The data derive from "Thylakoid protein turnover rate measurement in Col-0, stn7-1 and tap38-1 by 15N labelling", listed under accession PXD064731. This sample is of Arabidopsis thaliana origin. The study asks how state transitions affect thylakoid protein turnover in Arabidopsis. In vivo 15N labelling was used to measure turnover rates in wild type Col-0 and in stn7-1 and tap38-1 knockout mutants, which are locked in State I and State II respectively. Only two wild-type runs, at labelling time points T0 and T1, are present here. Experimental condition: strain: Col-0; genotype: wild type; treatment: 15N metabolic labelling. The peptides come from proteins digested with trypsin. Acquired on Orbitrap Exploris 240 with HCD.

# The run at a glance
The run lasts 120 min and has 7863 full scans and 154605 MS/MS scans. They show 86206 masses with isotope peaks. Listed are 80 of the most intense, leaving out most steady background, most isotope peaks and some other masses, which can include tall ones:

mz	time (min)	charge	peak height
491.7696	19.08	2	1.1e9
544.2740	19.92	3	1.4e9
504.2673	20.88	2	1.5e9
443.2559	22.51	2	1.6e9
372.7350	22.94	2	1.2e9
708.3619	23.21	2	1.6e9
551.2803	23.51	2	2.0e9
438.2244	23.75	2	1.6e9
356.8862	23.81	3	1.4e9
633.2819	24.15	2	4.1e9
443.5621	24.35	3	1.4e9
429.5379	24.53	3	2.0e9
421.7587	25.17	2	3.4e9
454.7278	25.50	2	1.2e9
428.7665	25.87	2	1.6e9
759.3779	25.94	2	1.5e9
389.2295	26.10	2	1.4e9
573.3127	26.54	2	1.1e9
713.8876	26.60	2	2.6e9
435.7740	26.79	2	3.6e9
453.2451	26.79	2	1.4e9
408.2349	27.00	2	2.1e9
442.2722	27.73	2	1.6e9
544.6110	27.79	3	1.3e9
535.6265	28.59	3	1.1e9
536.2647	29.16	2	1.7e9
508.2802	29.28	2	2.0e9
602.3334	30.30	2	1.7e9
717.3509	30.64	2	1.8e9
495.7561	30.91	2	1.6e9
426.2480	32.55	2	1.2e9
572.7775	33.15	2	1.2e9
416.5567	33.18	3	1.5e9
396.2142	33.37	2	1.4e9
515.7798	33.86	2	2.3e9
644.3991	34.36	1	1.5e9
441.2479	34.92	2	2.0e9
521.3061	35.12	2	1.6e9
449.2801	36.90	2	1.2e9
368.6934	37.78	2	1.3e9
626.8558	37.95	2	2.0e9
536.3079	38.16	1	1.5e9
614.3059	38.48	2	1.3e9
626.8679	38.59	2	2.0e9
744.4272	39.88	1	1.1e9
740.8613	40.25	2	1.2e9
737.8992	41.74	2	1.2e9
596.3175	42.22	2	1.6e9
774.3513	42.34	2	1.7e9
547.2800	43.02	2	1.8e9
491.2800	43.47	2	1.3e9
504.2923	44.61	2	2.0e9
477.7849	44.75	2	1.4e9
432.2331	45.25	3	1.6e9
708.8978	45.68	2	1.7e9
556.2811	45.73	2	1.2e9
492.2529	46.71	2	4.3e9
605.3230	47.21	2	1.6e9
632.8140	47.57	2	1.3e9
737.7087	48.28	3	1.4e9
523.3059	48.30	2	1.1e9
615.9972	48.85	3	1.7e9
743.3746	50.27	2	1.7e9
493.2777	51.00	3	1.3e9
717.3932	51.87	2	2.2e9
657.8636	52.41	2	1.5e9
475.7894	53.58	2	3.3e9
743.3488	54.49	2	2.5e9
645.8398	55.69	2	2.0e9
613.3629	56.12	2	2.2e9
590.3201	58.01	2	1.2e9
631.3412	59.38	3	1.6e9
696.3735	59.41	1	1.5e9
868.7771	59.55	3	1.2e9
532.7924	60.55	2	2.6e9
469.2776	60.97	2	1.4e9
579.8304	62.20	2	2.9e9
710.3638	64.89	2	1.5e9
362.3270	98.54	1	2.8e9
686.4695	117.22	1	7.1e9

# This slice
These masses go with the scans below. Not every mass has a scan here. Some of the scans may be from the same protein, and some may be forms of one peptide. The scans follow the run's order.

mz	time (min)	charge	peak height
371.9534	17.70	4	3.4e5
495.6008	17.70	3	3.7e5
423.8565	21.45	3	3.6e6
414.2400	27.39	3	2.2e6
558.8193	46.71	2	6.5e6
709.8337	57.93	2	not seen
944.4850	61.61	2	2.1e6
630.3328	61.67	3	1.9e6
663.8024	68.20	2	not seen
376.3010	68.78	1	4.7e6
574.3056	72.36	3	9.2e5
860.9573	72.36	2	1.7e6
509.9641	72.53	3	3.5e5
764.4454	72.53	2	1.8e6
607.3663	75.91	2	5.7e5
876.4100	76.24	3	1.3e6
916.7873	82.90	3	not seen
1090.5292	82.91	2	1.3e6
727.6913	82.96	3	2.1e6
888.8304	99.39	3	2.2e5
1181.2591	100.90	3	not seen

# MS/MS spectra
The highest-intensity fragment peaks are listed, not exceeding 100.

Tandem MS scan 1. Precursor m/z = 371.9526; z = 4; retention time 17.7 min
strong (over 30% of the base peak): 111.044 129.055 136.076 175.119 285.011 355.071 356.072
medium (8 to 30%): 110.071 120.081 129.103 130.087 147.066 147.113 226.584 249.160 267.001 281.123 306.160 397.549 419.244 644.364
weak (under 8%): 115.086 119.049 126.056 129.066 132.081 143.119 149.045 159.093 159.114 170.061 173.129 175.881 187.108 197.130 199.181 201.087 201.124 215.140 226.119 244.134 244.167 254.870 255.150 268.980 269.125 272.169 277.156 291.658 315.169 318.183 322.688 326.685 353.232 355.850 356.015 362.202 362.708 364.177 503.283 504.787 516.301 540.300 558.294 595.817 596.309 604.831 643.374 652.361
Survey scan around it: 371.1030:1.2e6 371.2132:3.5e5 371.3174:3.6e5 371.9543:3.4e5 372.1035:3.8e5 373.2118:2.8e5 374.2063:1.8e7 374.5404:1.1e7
Fragment matches: 147.113 -> y1, 244.167 -> y2, 652.361 -> y5, 326.685 -> y5 2+, 504.787 -> y8 2+, 540.300 -> y9 2+, 604.831 -> y10 2+, 277.156 -> b2, 129.103 -> y1-H2O, 130.087 -> y1-NH3, 595.817 -> y10-H2O 2+, 596.309 -> y10-NH3 2+, 249.160 -> a2, 110.071 -> imm H, 136.076 -> imm Y
Possible identities:
#1 YLEALDKHDRPK	0.99

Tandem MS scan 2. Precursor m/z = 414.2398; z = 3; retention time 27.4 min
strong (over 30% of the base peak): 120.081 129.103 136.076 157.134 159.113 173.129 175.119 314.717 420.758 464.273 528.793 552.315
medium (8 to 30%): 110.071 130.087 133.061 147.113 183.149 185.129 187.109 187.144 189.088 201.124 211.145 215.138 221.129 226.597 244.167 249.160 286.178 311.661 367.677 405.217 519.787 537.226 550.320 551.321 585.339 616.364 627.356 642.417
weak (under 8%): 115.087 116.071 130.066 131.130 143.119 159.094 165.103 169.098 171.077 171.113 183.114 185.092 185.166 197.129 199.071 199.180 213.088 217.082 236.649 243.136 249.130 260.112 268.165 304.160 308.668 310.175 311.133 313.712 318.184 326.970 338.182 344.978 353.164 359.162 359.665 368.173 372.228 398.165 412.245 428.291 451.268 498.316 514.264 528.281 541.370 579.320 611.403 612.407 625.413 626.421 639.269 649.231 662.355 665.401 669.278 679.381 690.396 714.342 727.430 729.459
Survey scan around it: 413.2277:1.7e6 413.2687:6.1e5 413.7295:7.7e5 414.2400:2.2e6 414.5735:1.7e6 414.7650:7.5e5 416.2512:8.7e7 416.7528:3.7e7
Fragment matches: 175.119 -> y1, 314.717 -> y5 2+, 372.228 -> y6 2+, 420.758 -> y7 2+, 464.273 -> y8 2+, 528.793 -> y9 2+, 585.339 -> y10 2+, 185.129 -> b2, 498.316 -> y4-NH3, 611.403 -> y5-NH3, 412.245 -> y7-NH3 2+, 519.787 -> y9-H2O 2+, 157.134 -> a2, 286.178 -> a3
Possible identities:
#1 ALESPDIALRR	0.99

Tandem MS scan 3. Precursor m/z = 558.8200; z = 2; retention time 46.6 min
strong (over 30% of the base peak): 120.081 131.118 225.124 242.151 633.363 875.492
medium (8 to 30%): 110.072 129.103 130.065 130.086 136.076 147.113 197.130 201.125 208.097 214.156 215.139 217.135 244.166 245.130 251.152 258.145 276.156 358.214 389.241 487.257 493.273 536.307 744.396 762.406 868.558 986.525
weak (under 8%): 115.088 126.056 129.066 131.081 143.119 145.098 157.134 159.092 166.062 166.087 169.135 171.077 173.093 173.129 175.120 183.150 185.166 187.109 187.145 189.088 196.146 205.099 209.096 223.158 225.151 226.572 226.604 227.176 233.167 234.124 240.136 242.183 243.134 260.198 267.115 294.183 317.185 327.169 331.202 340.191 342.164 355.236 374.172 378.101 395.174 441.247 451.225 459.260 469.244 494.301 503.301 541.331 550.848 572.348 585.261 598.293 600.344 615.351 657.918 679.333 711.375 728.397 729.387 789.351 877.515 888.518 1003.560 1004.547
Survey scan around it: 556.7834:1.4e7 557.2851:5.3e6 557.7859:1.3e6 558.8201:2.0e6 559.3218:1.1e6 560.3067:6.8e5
Fragment matches: 147.113 -> y1, 276.156 -> y2, 389.241 -> y3, 536.307 -> y4, 633.363 -> y5, 317.185 -> y5 2+, 762.406 -> y6, 875.492 -> y7, 242.151 -> b2, 355.236 -> b3, 728.397 -> b6, 129.103 -> y1-H2O, 130.086 -> y1-NH3, 258.145 -> y2-H2O, 615.351 -> y5-H2O, 744.396 -> y6-H2O, 986.525 -> y8-NH3, 493.273 -> y8-H2O 2+, 225.124 -> b2-NH3, 711.375 -> b6-NH3, 214.156 -> a2, 215.139 -> int. IE-CO, 217.135 -> int. PF-CO, 243.134 -> int. IE, 245.130 -> int. PF, 340.191 -> int. IEP, 358.214 -> int. PFL, 374.172 -> int. EPF, 487.257 -> int. IEPF, 120.081 -> imm F
Possible identities:
#1 IQIEPFLEK	0.99

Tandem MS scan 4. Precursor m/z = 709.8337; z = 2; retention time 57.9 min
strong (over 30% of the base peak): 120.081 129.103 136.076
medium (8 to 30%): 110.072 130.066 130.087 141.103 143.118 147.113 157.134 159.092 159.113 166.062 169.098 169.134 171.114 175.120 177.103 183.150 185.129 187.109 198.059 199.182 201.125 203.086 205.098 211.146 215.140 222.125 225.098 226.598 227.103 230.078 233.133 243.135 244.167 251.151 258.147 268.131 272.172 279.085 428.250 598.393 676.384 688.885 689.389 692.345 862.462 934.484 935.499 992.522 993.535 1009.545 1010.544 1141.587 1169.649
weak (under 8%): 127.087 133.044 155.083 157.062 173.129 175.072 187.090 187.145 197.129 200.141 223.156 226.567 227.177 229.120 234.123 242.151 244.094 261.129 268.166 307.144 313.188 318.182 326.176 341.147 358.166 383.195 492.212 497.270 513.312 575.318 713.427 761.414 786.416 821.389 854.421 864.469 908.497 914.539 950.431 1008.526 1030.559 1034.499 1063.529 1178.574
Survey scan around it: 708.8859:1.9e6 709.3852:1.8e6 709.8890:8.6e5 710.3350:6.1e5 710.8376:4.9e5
Fragment matches: 147.113 -> y1, 244.167 -> y2, 428.250 -> y4, 575.318 -> y5, 761.414 -> y7, 908.497 -> y8, 1009.545 -> y9, 279.085 -> b2, 129.103 -> y1-H2O, 130.087 -> y1-NH3, 313.188 -> y3-H2O, 992.522 -> y9-NH3, 120.081 -> imm F, 1010.544 -> y9 iso1
Possible identities:
#1 M(ox)MMTFSVFPSPK	0.60
#2 MM(ox)MTFSVFPSPK	0.35
Positional isomers that this scan does not fully resolve.

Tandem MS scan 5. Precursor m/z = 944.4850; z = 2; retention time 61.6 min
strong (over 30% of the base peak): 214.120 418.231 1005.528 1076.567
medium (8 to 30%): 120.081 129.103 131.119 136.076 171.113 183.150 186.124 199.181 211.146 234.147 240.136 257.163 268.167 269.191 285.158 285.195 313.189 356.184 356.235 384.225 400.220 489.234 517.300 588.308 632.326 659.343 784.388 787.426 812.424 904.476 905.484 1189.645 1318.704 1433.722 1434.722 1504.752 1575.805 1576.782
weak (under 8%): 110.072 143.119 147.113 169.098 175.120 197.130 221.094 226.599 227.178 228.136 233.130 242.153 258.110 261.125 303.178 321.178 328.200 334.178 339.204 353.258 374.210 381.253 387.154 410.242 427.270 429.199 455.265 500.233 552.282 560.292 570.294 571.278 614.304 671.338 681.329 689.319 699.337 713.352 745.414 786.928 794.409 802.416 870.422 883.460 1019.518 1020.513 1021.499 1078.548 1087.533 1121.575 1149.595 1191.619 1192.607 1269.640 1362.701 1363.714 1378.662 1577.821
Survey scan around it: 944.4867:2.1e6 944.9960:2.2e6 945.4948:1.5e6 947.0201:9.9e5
Fragment matches: 147.113 -> y1, 234.147 -> y2, 321.178 -> y3, 418.231 -> y4, 517.300 -> y5, 632.326 -> y6, 745.414 -> y7, 1005.528 -> y9, 1076.567 -> y10, 1189.645 -> y11, 1318.704 -> y12, 1433.722 -> y13, 1504.752 -> y14, 1575.805 -> y15, 214.120 -> b3, 313.189 -> b4, 384.225 -> b5, 455.265 -> b6, 570.294 -> b7, 699.337 -> b8, 812.424 -> b9, 883.460 -> b10, 129.103 -> y1-H2O, 400.220 -> y4-H2O, 552.282 -> b7-H2O, 681.329 -> b8-H2O, 794.409 -> b9-H2O, 186.124 -> a3, 285.195 -> a4, 427.270 -> a6, 671.338 -> a8, 143.119 -> int. VA-CO, 169.098 -> int. AP, 171.113 -> int. VA, 197.130 -> int. VP, 233.130 -> int. PY-CO, 242.153 -> int. VAA, 258.110 -> int. AAD, 261.125 -> int. PY, 374.210 -> int. PYL, 387.154 -> int. AADE, 429.199 -> int. ADEL, 489.234 -> int. PYLD, 588.308 -> int. PYLDV, 136.076 -> imm Y, 1434.722 -> y13 iso1
Possible identities:
#1 GGVVAADELAPYLDVPSSK	0.99

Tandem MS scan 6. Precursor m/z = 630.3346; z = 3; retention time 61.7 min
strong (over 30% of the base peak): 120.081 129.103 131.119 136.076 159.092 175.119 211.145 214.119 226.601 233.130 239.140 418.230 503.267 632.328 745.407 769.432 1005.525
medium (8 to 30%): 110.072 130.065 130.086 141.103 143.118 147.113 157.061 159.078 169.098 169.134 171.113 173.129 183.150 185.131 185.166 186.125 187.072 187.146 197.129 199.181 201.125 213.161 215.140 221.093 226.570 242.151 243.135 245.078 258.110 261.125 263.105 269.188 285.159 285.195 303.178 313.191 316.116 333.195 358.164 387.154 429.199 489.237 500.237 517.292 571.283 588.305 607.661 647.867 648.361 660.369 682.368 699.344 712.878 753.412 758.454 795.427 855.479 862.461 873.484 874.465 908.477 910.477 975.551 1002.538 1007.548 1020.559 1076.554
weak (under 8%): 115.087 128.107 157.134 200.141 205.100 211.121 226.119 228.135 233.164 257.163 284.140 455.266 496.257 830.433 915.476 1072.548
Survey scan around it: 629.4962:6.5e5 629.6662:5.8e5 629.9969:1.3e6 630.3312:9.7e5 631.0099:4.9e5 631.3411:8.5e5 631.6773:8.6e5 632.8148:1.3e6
Fragment matches: 147.113 -> y1, 418.230 -> y4, 517.292 -> y5, 632.328 -> y6, 745.407 -> y7, 908.477 -> y8, 1005.525 -> y9, 503.267 -> y9 2+, 1076.554 -> y10, 214.119 -> b3, 313.191 -> b4, 455.266 -> b6, 699.344 -> b8, 129.103 -> y1-H2O, 130.086 -> y1-NH3, 186.125 -> a3, 285.195 -> a4, 242.151 -> int. VAA, 258.110 -> int. AAD, 316.116 -> int. ADE, 358.164 -> int. DEL, 387.154 -> int. AADE, 429.199 -> int. ADEL, 489.237 -> int. PYLD, 588.305 -> int. PYLDV, 136.076 -> imm Y
Possible identities:
#1 GGVVAADELAPYLDVPSSK with an M+1 precursor	0.99

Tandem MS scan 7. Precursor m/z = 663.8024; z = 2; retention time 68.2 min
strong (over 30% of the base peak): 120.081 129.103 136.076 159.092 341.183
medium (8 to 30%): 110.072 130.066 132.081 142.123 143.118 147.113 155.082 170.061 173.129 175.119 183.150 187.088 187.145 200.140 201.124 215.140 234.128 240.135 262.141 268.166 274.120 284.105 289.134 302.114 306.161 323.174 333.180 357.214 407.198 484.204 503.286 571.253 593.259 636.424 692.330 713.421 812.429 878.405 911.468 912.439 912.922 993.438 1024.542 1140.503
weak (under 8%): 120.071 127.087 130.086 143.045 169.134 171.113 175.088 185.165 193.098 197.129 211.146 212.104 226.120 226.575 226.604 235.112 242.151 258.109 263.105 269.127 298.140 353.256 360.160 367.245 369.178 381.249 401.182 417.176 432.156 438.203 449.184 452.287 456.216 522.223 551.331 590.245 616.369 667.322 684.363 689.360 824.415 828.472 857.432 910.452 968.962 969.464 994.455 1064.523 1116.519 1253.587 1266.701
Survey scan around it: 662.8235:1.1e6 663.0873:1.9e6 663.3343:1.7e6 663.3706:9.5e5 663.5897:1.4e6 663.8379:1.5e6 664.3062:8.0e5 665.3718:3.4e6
Fragment matches: 147.113 -> y1, 407.198 -> y3, 522.223 -> y4, 593.259 -> y5, 692.330 -> y6, 878.405 -> y7, 993.438 -> y8, 1140.503 -> y9, 449.184 -> b3, 129.103 -> y1-H2O, 130.086 -> y1-NH3, 306.161 -> a2, 120.081 -> imm F, 159.092 -> imm W
Possible identities:
#1 WFDWVADMEK	0.99

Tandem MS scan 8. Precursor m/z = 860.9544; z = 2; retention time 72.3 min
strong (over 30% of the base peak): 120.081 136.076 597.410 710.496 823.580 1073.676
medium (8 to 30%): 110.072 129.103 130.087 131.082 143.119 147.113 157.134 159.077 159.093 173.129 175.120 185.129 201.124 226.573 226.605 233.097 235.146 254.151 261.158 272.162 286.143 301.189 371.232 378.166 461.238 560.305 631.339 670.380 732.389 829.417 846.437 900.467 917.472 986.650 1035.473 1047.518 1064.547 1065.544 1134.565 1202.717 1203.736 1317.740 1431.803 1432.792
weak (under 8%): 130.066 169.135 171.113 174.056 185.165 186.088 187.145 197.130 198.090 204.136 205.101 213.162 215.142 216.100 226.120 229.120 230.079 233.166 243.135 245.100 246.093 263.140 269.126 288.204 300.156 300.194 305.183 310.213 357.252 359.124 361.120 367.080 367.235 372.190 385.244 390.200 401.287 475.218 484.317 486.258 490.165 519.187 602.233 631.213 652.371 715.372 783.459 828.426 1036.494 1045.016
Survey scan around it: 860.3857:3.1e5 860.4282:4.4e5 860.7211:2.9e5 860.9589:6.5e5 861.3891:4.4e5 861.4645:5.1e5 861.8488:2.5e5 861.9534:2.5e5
Fragment matches: 175.120 -> y1, 288.204 -> y2, 401.287 -> y3, 597.410 -> y5, 710.496 -> y6, 823.580 -> y7, 986.650 -> y8, 1073.676 -> y9, 1202.717 -> y10, 1317.740 -> y11, 1431.803 -> y12, 159.077 -> b2, 519.187 -> b5, 131.082 -> a2, 310.213 -> int. LPV, 359.124 -> int. NDE, 361.120 -> int. MND, 490.165 -> int. MNDE, 136.076 -> imm Y
Possible identities:
#1 SAMNDESYILPVLLR	0.99

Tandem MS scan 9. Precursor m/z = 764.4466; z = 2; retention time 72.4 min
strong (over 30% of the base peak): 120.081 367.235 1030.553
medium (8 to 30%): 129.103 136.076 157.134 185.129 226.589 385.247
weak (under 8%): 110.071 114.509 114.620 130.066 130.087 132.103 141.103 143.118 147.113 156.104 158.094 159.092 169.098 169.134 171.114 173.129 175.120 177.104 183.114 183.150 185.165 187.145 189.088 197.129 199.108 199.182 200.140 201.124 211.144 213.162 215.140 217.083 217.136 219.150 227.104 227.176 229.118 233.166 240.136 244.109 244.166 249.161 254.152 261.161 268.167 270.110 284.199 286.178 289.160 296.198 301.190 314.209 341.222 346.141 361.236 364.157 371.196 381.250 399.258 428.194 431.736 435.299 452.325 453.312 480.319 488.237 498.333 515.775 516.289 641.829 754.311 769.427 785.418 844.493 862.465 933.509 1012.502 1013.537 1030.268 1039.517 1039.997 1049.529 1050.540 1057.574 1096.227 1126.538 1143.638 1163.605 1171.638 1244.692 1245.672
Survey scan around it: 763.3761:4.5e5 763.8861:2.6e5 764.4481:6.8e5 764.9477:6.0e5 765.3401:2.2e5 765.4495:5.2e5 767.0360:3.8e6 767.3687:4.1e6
Fragment matches: 175.120 -> y1, 862.465 -> y7, 431.736 -> y7 2+, 933.509 -> y8, 1030.553 -> y9, 515.775 -> y9 2+, 1143.638 -> y10, 1244.692 -> y11, 185.129 -> b2, 284.199 -> b3, 385.247 -> b4, 498.333 -> b5, 158.094 -> y1-NH3, 1013.537 -> y9-NH3, 367.235 -> b4-H2O, 480.319 -> b5-H2O, 157.134 -> a2, 141.103 -> int. PA-CO, 143.118 -> int. AV-CO, 169.098 -> int. PA, 171.114 -> int. AV, 173.129 -> int. VT-CO, 183.114 -> int. VT-H2O, 183.150 -> int. IP-CO, 185.165 -> int. LV-CO, 187.145 -> int. TI-CO, 197.129 -> int. TI-H2O, 201.124 -> int. VT, 211.144 -> int. IP, 213.162 -> int. LV, 215.140 -> int. TI, 233.166 -> int. LF-CO, 240.136 -> int. APA, 261.161 -> int. LF, 268.167 -> int. PAV, 296.198 -> int. LVT-H2O, 314.209 -> int. LVT, 120.081 -> imm F
Possible identities:
#1 ALVTIPAPAVC(cam)LFR	0.99

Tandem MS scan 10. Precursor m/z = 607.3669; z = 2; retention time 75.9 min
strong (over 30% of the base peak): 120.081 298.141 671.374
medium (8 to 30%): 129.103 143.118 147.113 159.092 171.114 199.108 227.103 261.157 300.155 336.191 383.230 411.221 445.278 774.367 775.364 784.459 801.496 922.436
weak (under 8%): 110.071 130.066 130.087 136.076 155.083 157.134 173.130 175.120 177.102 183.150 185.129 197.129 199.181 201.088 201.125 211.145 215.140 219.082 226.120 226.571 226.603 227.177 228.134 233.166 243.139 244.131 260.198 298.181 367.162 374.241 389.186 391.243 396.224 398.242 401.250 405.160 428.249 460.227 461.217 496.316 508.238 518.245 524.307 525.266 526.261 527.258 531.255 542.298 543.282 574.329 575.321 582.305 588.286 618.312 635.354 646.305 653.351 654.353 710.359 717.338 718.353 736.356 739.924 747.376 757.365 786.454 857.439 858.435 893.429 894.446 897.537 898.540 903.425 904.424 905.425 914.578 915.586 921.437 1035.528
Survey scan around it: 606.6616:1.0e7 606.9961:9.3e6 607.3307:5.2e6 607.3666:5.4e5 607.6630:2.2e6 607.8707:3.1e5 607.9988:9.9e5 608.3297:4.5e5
Fragment matches: 147.113 -> y1, 260.198 -> y2, 391.243 -> y3, 801.496 -> y7, 401.250 -> y7 2+, 914.578 -> y8, 171.114 -> b2, 300.155 -> b3, 129.103 -> y1-H2O, 130.087 -> y1-NH3, 574.329 -> y5-NH3, 784.459 -> y7-NH3, 143.118 -> a2, 915.586 -> y8 iso1
Possible identities:
#1 GLELPLSLMLK	0.98
Likely also present: WAM(ox)LGAAGFIIPEALNK/3 at m/z 606.66, with 261.157 -> y2, 374.241 -> y3, 405.160 -> b3, 445.278 -> y4, 518.245 -> b4, 646.305 -> b6, 671.374 -> y6, 717.338 -> b7, 774.367 -> b8, 921.437 -> b9

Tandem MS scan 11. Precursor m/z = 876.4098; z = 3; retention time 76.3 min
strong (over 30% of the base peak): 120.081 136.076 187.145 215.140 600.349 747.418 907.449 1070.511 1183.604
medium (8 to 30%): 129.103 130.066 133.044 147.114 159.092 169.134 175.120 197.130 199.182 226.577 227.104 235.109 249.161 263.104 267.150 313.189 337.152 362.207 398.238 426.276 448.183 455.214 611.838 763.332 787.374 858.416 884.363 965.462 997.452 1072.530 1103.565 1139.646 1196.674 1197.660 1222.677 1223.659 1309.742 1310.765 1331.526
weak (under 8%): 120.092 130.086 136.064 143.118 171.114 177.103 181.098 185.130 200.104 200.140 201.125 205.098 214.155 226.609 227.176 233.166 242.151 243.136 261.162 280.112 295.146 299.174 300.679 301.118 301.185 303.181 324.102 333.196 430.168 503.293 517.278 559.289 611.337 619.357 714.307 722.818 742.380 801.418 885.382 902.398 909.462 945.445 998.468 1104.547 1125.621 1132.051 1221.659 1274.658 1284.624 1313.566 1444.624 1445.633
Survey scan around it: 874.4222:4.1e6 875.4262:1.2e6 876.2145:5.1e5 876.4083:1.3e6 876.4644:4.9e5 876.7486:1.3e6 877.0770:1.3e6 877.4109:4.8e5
Fragment matches: 175.120 -> y1, 303.181 -> y2, 503.293 -> y4, 600.349 -> y5, 300.679 -> y5 2+, 747.418 -> y6, 907.449 -> y7, 1070.511 -> y8, 1183.604 -> y9, 263.104 -> b2, 448.183 -> b4, 787.374 -> b7, 902.398 -> b8, 1331.526 -> b12, 1444.624 -> b13, 430.168 -> b4-H2O, 235.109 -> a2, 199.182 -> int. IL-CO, 201.125 -> int. SL, 214.155 -> int. LQ-CO, 215.140 -> int. EL-CO, 227.104 -> int. PE, 227.176 -> int. IL, 242.151 -> int. LQ, 243.136 -> int. EL, 301.118 -> int. DGQ, 324.102 -> int. YC(cam), 398.238 -> int. GNIL, 455.214 -> int. PELD, 120.081 -> imm F, 133.044 -> imm C(cam), 136.076 -> imm Y, 1445.633 -> b13 iso1
Possible identities:
#1 FDGQPELDEEGNILYC(cam)FPSLQR	0.99

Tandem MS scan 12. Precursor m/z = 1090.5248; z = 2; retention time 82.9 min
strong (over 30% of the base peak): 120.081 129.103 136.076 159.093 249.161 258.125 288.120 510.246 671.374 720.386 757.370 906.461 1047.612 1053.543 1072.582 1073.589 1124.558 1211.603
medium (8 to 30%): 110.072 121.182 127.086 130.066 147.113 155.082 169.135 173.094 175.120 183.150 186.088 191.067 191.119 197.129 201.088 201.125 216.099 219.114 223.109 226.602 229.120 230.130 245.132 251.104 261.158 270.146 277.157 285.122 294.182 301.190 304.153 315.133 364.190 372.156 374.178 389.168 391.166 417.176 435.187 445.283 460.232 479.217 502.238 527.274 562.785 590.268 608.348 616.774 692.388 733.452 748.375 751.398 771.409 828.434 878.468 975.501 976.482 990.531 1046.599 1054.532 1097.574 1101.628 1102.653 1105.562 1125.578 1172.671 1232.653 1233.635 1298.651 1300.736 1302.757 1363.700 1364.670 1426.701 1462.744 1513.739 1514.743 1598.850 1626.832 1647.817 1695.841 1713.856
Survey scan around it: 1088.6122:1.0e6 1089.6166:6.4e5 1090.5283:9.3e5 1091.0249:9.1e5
Fragment matches: 147.113 -> y1, 294.182 -> y2, 608.348 -> y6, 771.409 -> y7, 828.434 -> y8, 975.501 -> y9, 1232.653 -> y12, 1363.700 -> y13, 1462.744 -> y14, 1647.817 -> y17, 219.114 -> b2, 391.166 -> b4, 590.268 -> b7, 129.103 -> y1-H2O, 277.157 -> y2-NH3, 258.125 -> b3-H2O, 191.119 -> a2, 186.088 -> int. AGG, 315.133 -> int. AGDA, 120.081 -> imm F, 136.076 -> imm Y
Possible identities:
#1 FAGDAAGGAVMGSIFGYGSGLFK	0.99

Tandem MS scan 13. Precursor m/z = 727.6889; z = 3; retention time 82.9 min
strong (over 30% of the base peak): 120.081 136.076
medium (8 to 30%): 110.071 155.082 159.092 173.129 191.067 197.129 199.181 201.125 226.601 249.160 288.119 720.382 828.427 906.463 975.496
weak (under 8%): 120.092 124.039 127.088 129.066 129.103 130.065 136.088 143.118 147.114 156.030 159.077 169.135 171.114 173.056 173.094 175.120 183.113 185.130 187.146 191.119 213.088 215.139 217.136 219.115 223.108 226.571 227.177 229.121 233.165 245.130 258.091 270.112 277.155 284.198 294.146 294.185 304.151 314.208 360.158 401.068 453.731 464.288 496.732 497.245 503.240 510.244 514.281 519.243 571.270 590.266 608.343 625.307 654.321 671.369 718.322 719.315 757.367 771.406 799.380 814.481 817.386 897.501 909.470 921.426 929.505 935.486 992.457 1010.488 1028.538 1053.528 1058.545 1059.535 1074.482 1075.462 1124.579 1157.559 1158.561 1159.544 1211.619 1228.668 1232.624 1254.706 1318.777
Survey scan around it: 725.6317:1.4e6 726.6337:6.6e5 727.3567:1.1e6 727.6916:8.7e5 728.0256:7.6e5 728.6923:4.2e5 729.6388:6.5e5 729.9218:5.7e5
Fragment matches: 147.114 -> y1, 294.185 -> y2, 464.288 -> y4, 608.343 -> y6, 771.406 -> y7, 828.427 -> y8, 975.496 -> y9, 1232.624 -> y12, 219.115 -> b2, 590.266 -> b7, 718.322 -> b9, 817.386 -> b10, 129.103 -> y1-H2O, 277.155 -> y2-NH3, 799.380 -> b10-H2O, 1074.482 -> b13-H2O, 191.119 -> a2, 120.081 -> imm F, 136.076 -> imm Y
Possible identities:
#1 FAGDAAGGAVMGSIFGYGSGLFK with an M+1 precursor	0.99

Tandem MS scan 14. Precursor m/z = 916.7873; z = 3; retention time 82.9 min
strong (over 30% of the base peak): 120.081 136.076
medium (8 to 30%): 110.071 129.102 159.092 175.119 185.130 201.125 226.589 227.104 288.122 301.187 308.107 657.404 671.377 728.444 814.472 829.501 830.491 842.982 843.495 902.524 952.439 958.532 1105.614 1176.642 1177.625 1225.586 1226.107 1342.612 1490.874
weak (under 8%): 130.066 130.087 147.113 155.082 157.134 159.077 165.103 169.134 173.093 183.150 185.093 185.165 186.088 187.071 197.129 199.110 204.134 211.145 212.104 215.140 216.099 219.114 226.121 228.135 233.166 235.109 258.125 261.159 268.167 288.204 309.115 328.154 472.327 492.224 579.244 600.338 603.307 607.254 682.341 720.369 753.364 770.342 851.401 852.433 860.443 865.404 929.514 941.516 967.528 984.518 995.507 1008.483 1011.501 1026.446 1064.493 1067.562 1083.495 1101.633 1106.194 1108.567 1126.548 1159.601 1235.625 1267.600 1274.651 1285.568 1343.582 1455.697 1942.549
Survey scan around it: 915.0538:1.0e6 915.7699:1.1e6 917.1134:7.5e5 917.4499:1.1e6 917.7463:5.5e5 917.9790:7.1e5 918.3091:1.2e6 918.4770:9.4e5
Fragment matches: 175.119 -> y1, 288.204 -> y2, 865.404 -> y7, 952.439 -> y8, 1083.495 -> y9, 1342.612 -> y12, 1455.697 -> y13, 1126.548 -> y20 2+, 1225.586 -> y22 2+, 185.130 -> b2, 1011.501 -> b20-H2O 2+, 157.134 -> a2, 110.071 -> imm H, 120.081 -> imm F
Possible identities:
#1 LANPTFGDLNHLISATMSGVTC(cam)C(cam)LR	0.90

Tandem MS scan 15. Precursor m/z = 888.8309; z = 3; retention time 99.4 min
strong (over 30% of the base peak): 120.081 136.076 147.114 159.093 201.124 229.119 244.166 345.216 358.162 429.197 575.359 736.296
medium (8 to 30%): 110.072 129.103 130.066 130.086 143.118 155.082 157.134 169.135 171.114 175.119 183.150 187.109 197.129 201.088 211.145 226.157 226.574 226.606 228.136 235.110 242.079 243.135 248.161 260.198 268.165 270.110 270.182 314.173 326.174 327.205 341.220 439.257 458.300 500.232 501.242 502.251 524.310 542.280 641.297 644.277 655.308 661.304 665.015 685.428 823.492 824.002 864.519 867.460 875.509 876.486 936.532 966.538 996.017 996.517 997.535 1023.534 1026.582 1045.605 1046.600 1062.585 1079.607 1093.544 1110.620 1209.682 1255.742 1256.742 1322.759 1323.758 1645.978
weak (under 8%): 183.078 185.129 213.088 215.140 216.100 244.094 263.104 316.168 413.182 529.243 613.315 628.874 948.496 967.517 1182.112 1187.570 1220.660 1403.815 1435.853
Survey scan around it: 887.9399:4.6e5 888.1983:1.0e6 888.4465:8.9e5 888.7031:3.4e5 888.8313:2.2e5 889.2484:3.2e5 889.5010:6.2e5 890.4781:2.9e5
Fragment matches: 147.114 -> y1, 244.166 -> y2, 1110.620 -> y10, 1209.682 -> y11, 1322.759 -> y12, 1435.853 -> y13, 1645.978 -> y15, 823.492 -> y15 2+, 1026.582 -> y18 2+, 229.119 -> b2, 358.162 -> b3, 429.197 -> b4, 542.280 -> b5, 613.315 -> b6, 129.103 -> y1-H2O, 130.086 -> y1-NH3, 226.157 -> y2-H2O, 936.532 -> y17-NH3 2+, 201.124 -> a2, 314.173 -> int. LEA, 439.257 -> int. DPIL, 110.072 -> imm H, 136.076 -> imm Y, 1323.758 -> y12 iso1
Possible identities:
#1 DLEALAYQDPILLVSSVEHTLIPK	0.99

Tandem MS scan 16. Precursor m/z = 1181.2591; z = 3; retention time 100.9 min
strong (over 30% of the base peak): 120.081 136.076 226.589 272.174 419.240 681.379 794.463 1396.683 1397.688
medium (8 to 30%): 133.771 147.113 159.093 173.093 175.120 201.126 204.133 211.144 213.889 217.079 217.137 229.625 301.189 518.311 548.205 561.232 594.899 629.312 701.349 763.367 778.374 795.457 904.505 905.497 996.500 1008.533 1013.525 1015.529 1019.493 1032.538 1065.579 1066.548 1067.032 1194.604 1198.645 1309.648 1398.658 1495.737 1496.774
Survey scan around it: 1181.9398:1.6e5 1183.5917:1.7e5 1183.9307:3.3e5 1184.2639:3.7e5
Fragment matches: 175.120 -> y1, 272.174 -> y2, 419.240 -> y3, 518.311 -> y4, 681.379 -> y5, 794.463 -> y6, 1008.533 -> y8, 1065.579 -> y9, 1194.604 -> y10, 1309.648 -> y11, 1396.683 -> y12, 1495.737 -> y13, 201.126 -> b2, 701.349 -> b7, 1013.525 -> b10, 996.500 -> b10-NH3, 173.093 -> int. TA, 120.081 -> imm F, 136.076 -> imm Y, 1397.688 -> y12 iso1
Possible identities:
#1 VTEAQTALQAIAADTDGFLEVSDEGDVLYVFPR with an M+1 precursor	0.90

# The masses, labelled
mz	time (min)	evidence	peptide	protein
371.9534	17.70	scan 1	YLEALDKHDRPK	TPL
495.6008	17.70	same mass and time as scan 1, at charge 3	YLEALDKHDRPK	TPL
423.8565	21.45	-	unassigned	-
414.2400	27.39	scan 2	ALESPDIALRR	At5g03900
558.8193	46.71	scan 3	IQIEPFLEK	At5g03900
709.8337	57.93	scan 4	M(ox)MMTFSVFPSPK (site uncertain)	TUBB9 (or a close relative)
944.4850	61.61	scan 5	GGVVAADELAPYLDVPSSK	At5g03900
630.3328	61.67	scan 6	GGVVAADELAPYLDVPSSK with an M+1 precursor	At5g03900
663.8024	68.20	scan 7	WFDWVADMEK	At5g03900
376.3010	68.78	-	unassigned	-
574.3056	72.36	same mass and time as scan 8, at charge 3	SAMNDESYILPVLLR	At5g03900
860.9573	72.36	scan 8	SAMNDESYILPVLLR	At5g03900
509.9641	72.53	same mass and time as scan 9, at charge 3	ALVTIPAPAVC(cam)LFR	TIM22-2
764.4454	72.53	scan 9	ALVTIPAPAVC(cam)LFR	TIM22-2
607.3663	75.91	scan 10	GLELPLSLMLK	hypothetical protein (A0A178VQZ0)
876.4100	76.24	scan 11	FDGQPELDEEGNILYC(cam)FPSLQR	At5g03900
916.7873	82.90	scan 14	LANPTFGDLNHLISATMSGVTC(cam)C(cam)LR	TUBB9 (or a close relative)
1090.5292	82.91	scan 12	FAGDAAGGAVMGSIFGYGSGLFK	TIM22-2
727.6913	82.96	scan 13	FAGDAAGGAVMGSIFGYGSGLFK with an M+1 precursor	TIM22-2
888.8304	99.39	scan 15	DLEALAYQDPILLVSSVEHTLIPK	hypothetical protein (A0A178VQZ0)
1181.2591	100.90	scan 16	VTEAQTALQAIAADTDGFLEVSDEGDVLYVFPR with an M+1 precursor	At5g03900

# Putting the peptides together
- Scans 2, 3, 5, 6, 7, 8, 11 and 16: 7 peptides of Uncharacterized protein At5g03900, chloroplastic (At5g03900, Q8GW20). These scans cover residues 116-148, 161-169, 289-344, 359-368 and 465-475 of its 523 residues.
- Scans 4 and 14: 2 peptides of Tubulin beta-9 chain (TUBB9, P29517). These scans cover residues 163-174 and 217-241 of its 444 residues. Each could also come from a close relative.
- Scans 9, 12 and 13: 2 peptides of Chloroplastic import inner membrane translocase subunit TIM22-2 (TIM22-2, Q94EH2). These scans cover residues 37-73 of its 210 residues.
- Scans 10 and 15: 2 peptides of hypothetical protein (AXX17_At2g31170, A0A178VQZ0). These scans cover residues 174-197 and 274-284 of its 303 residues.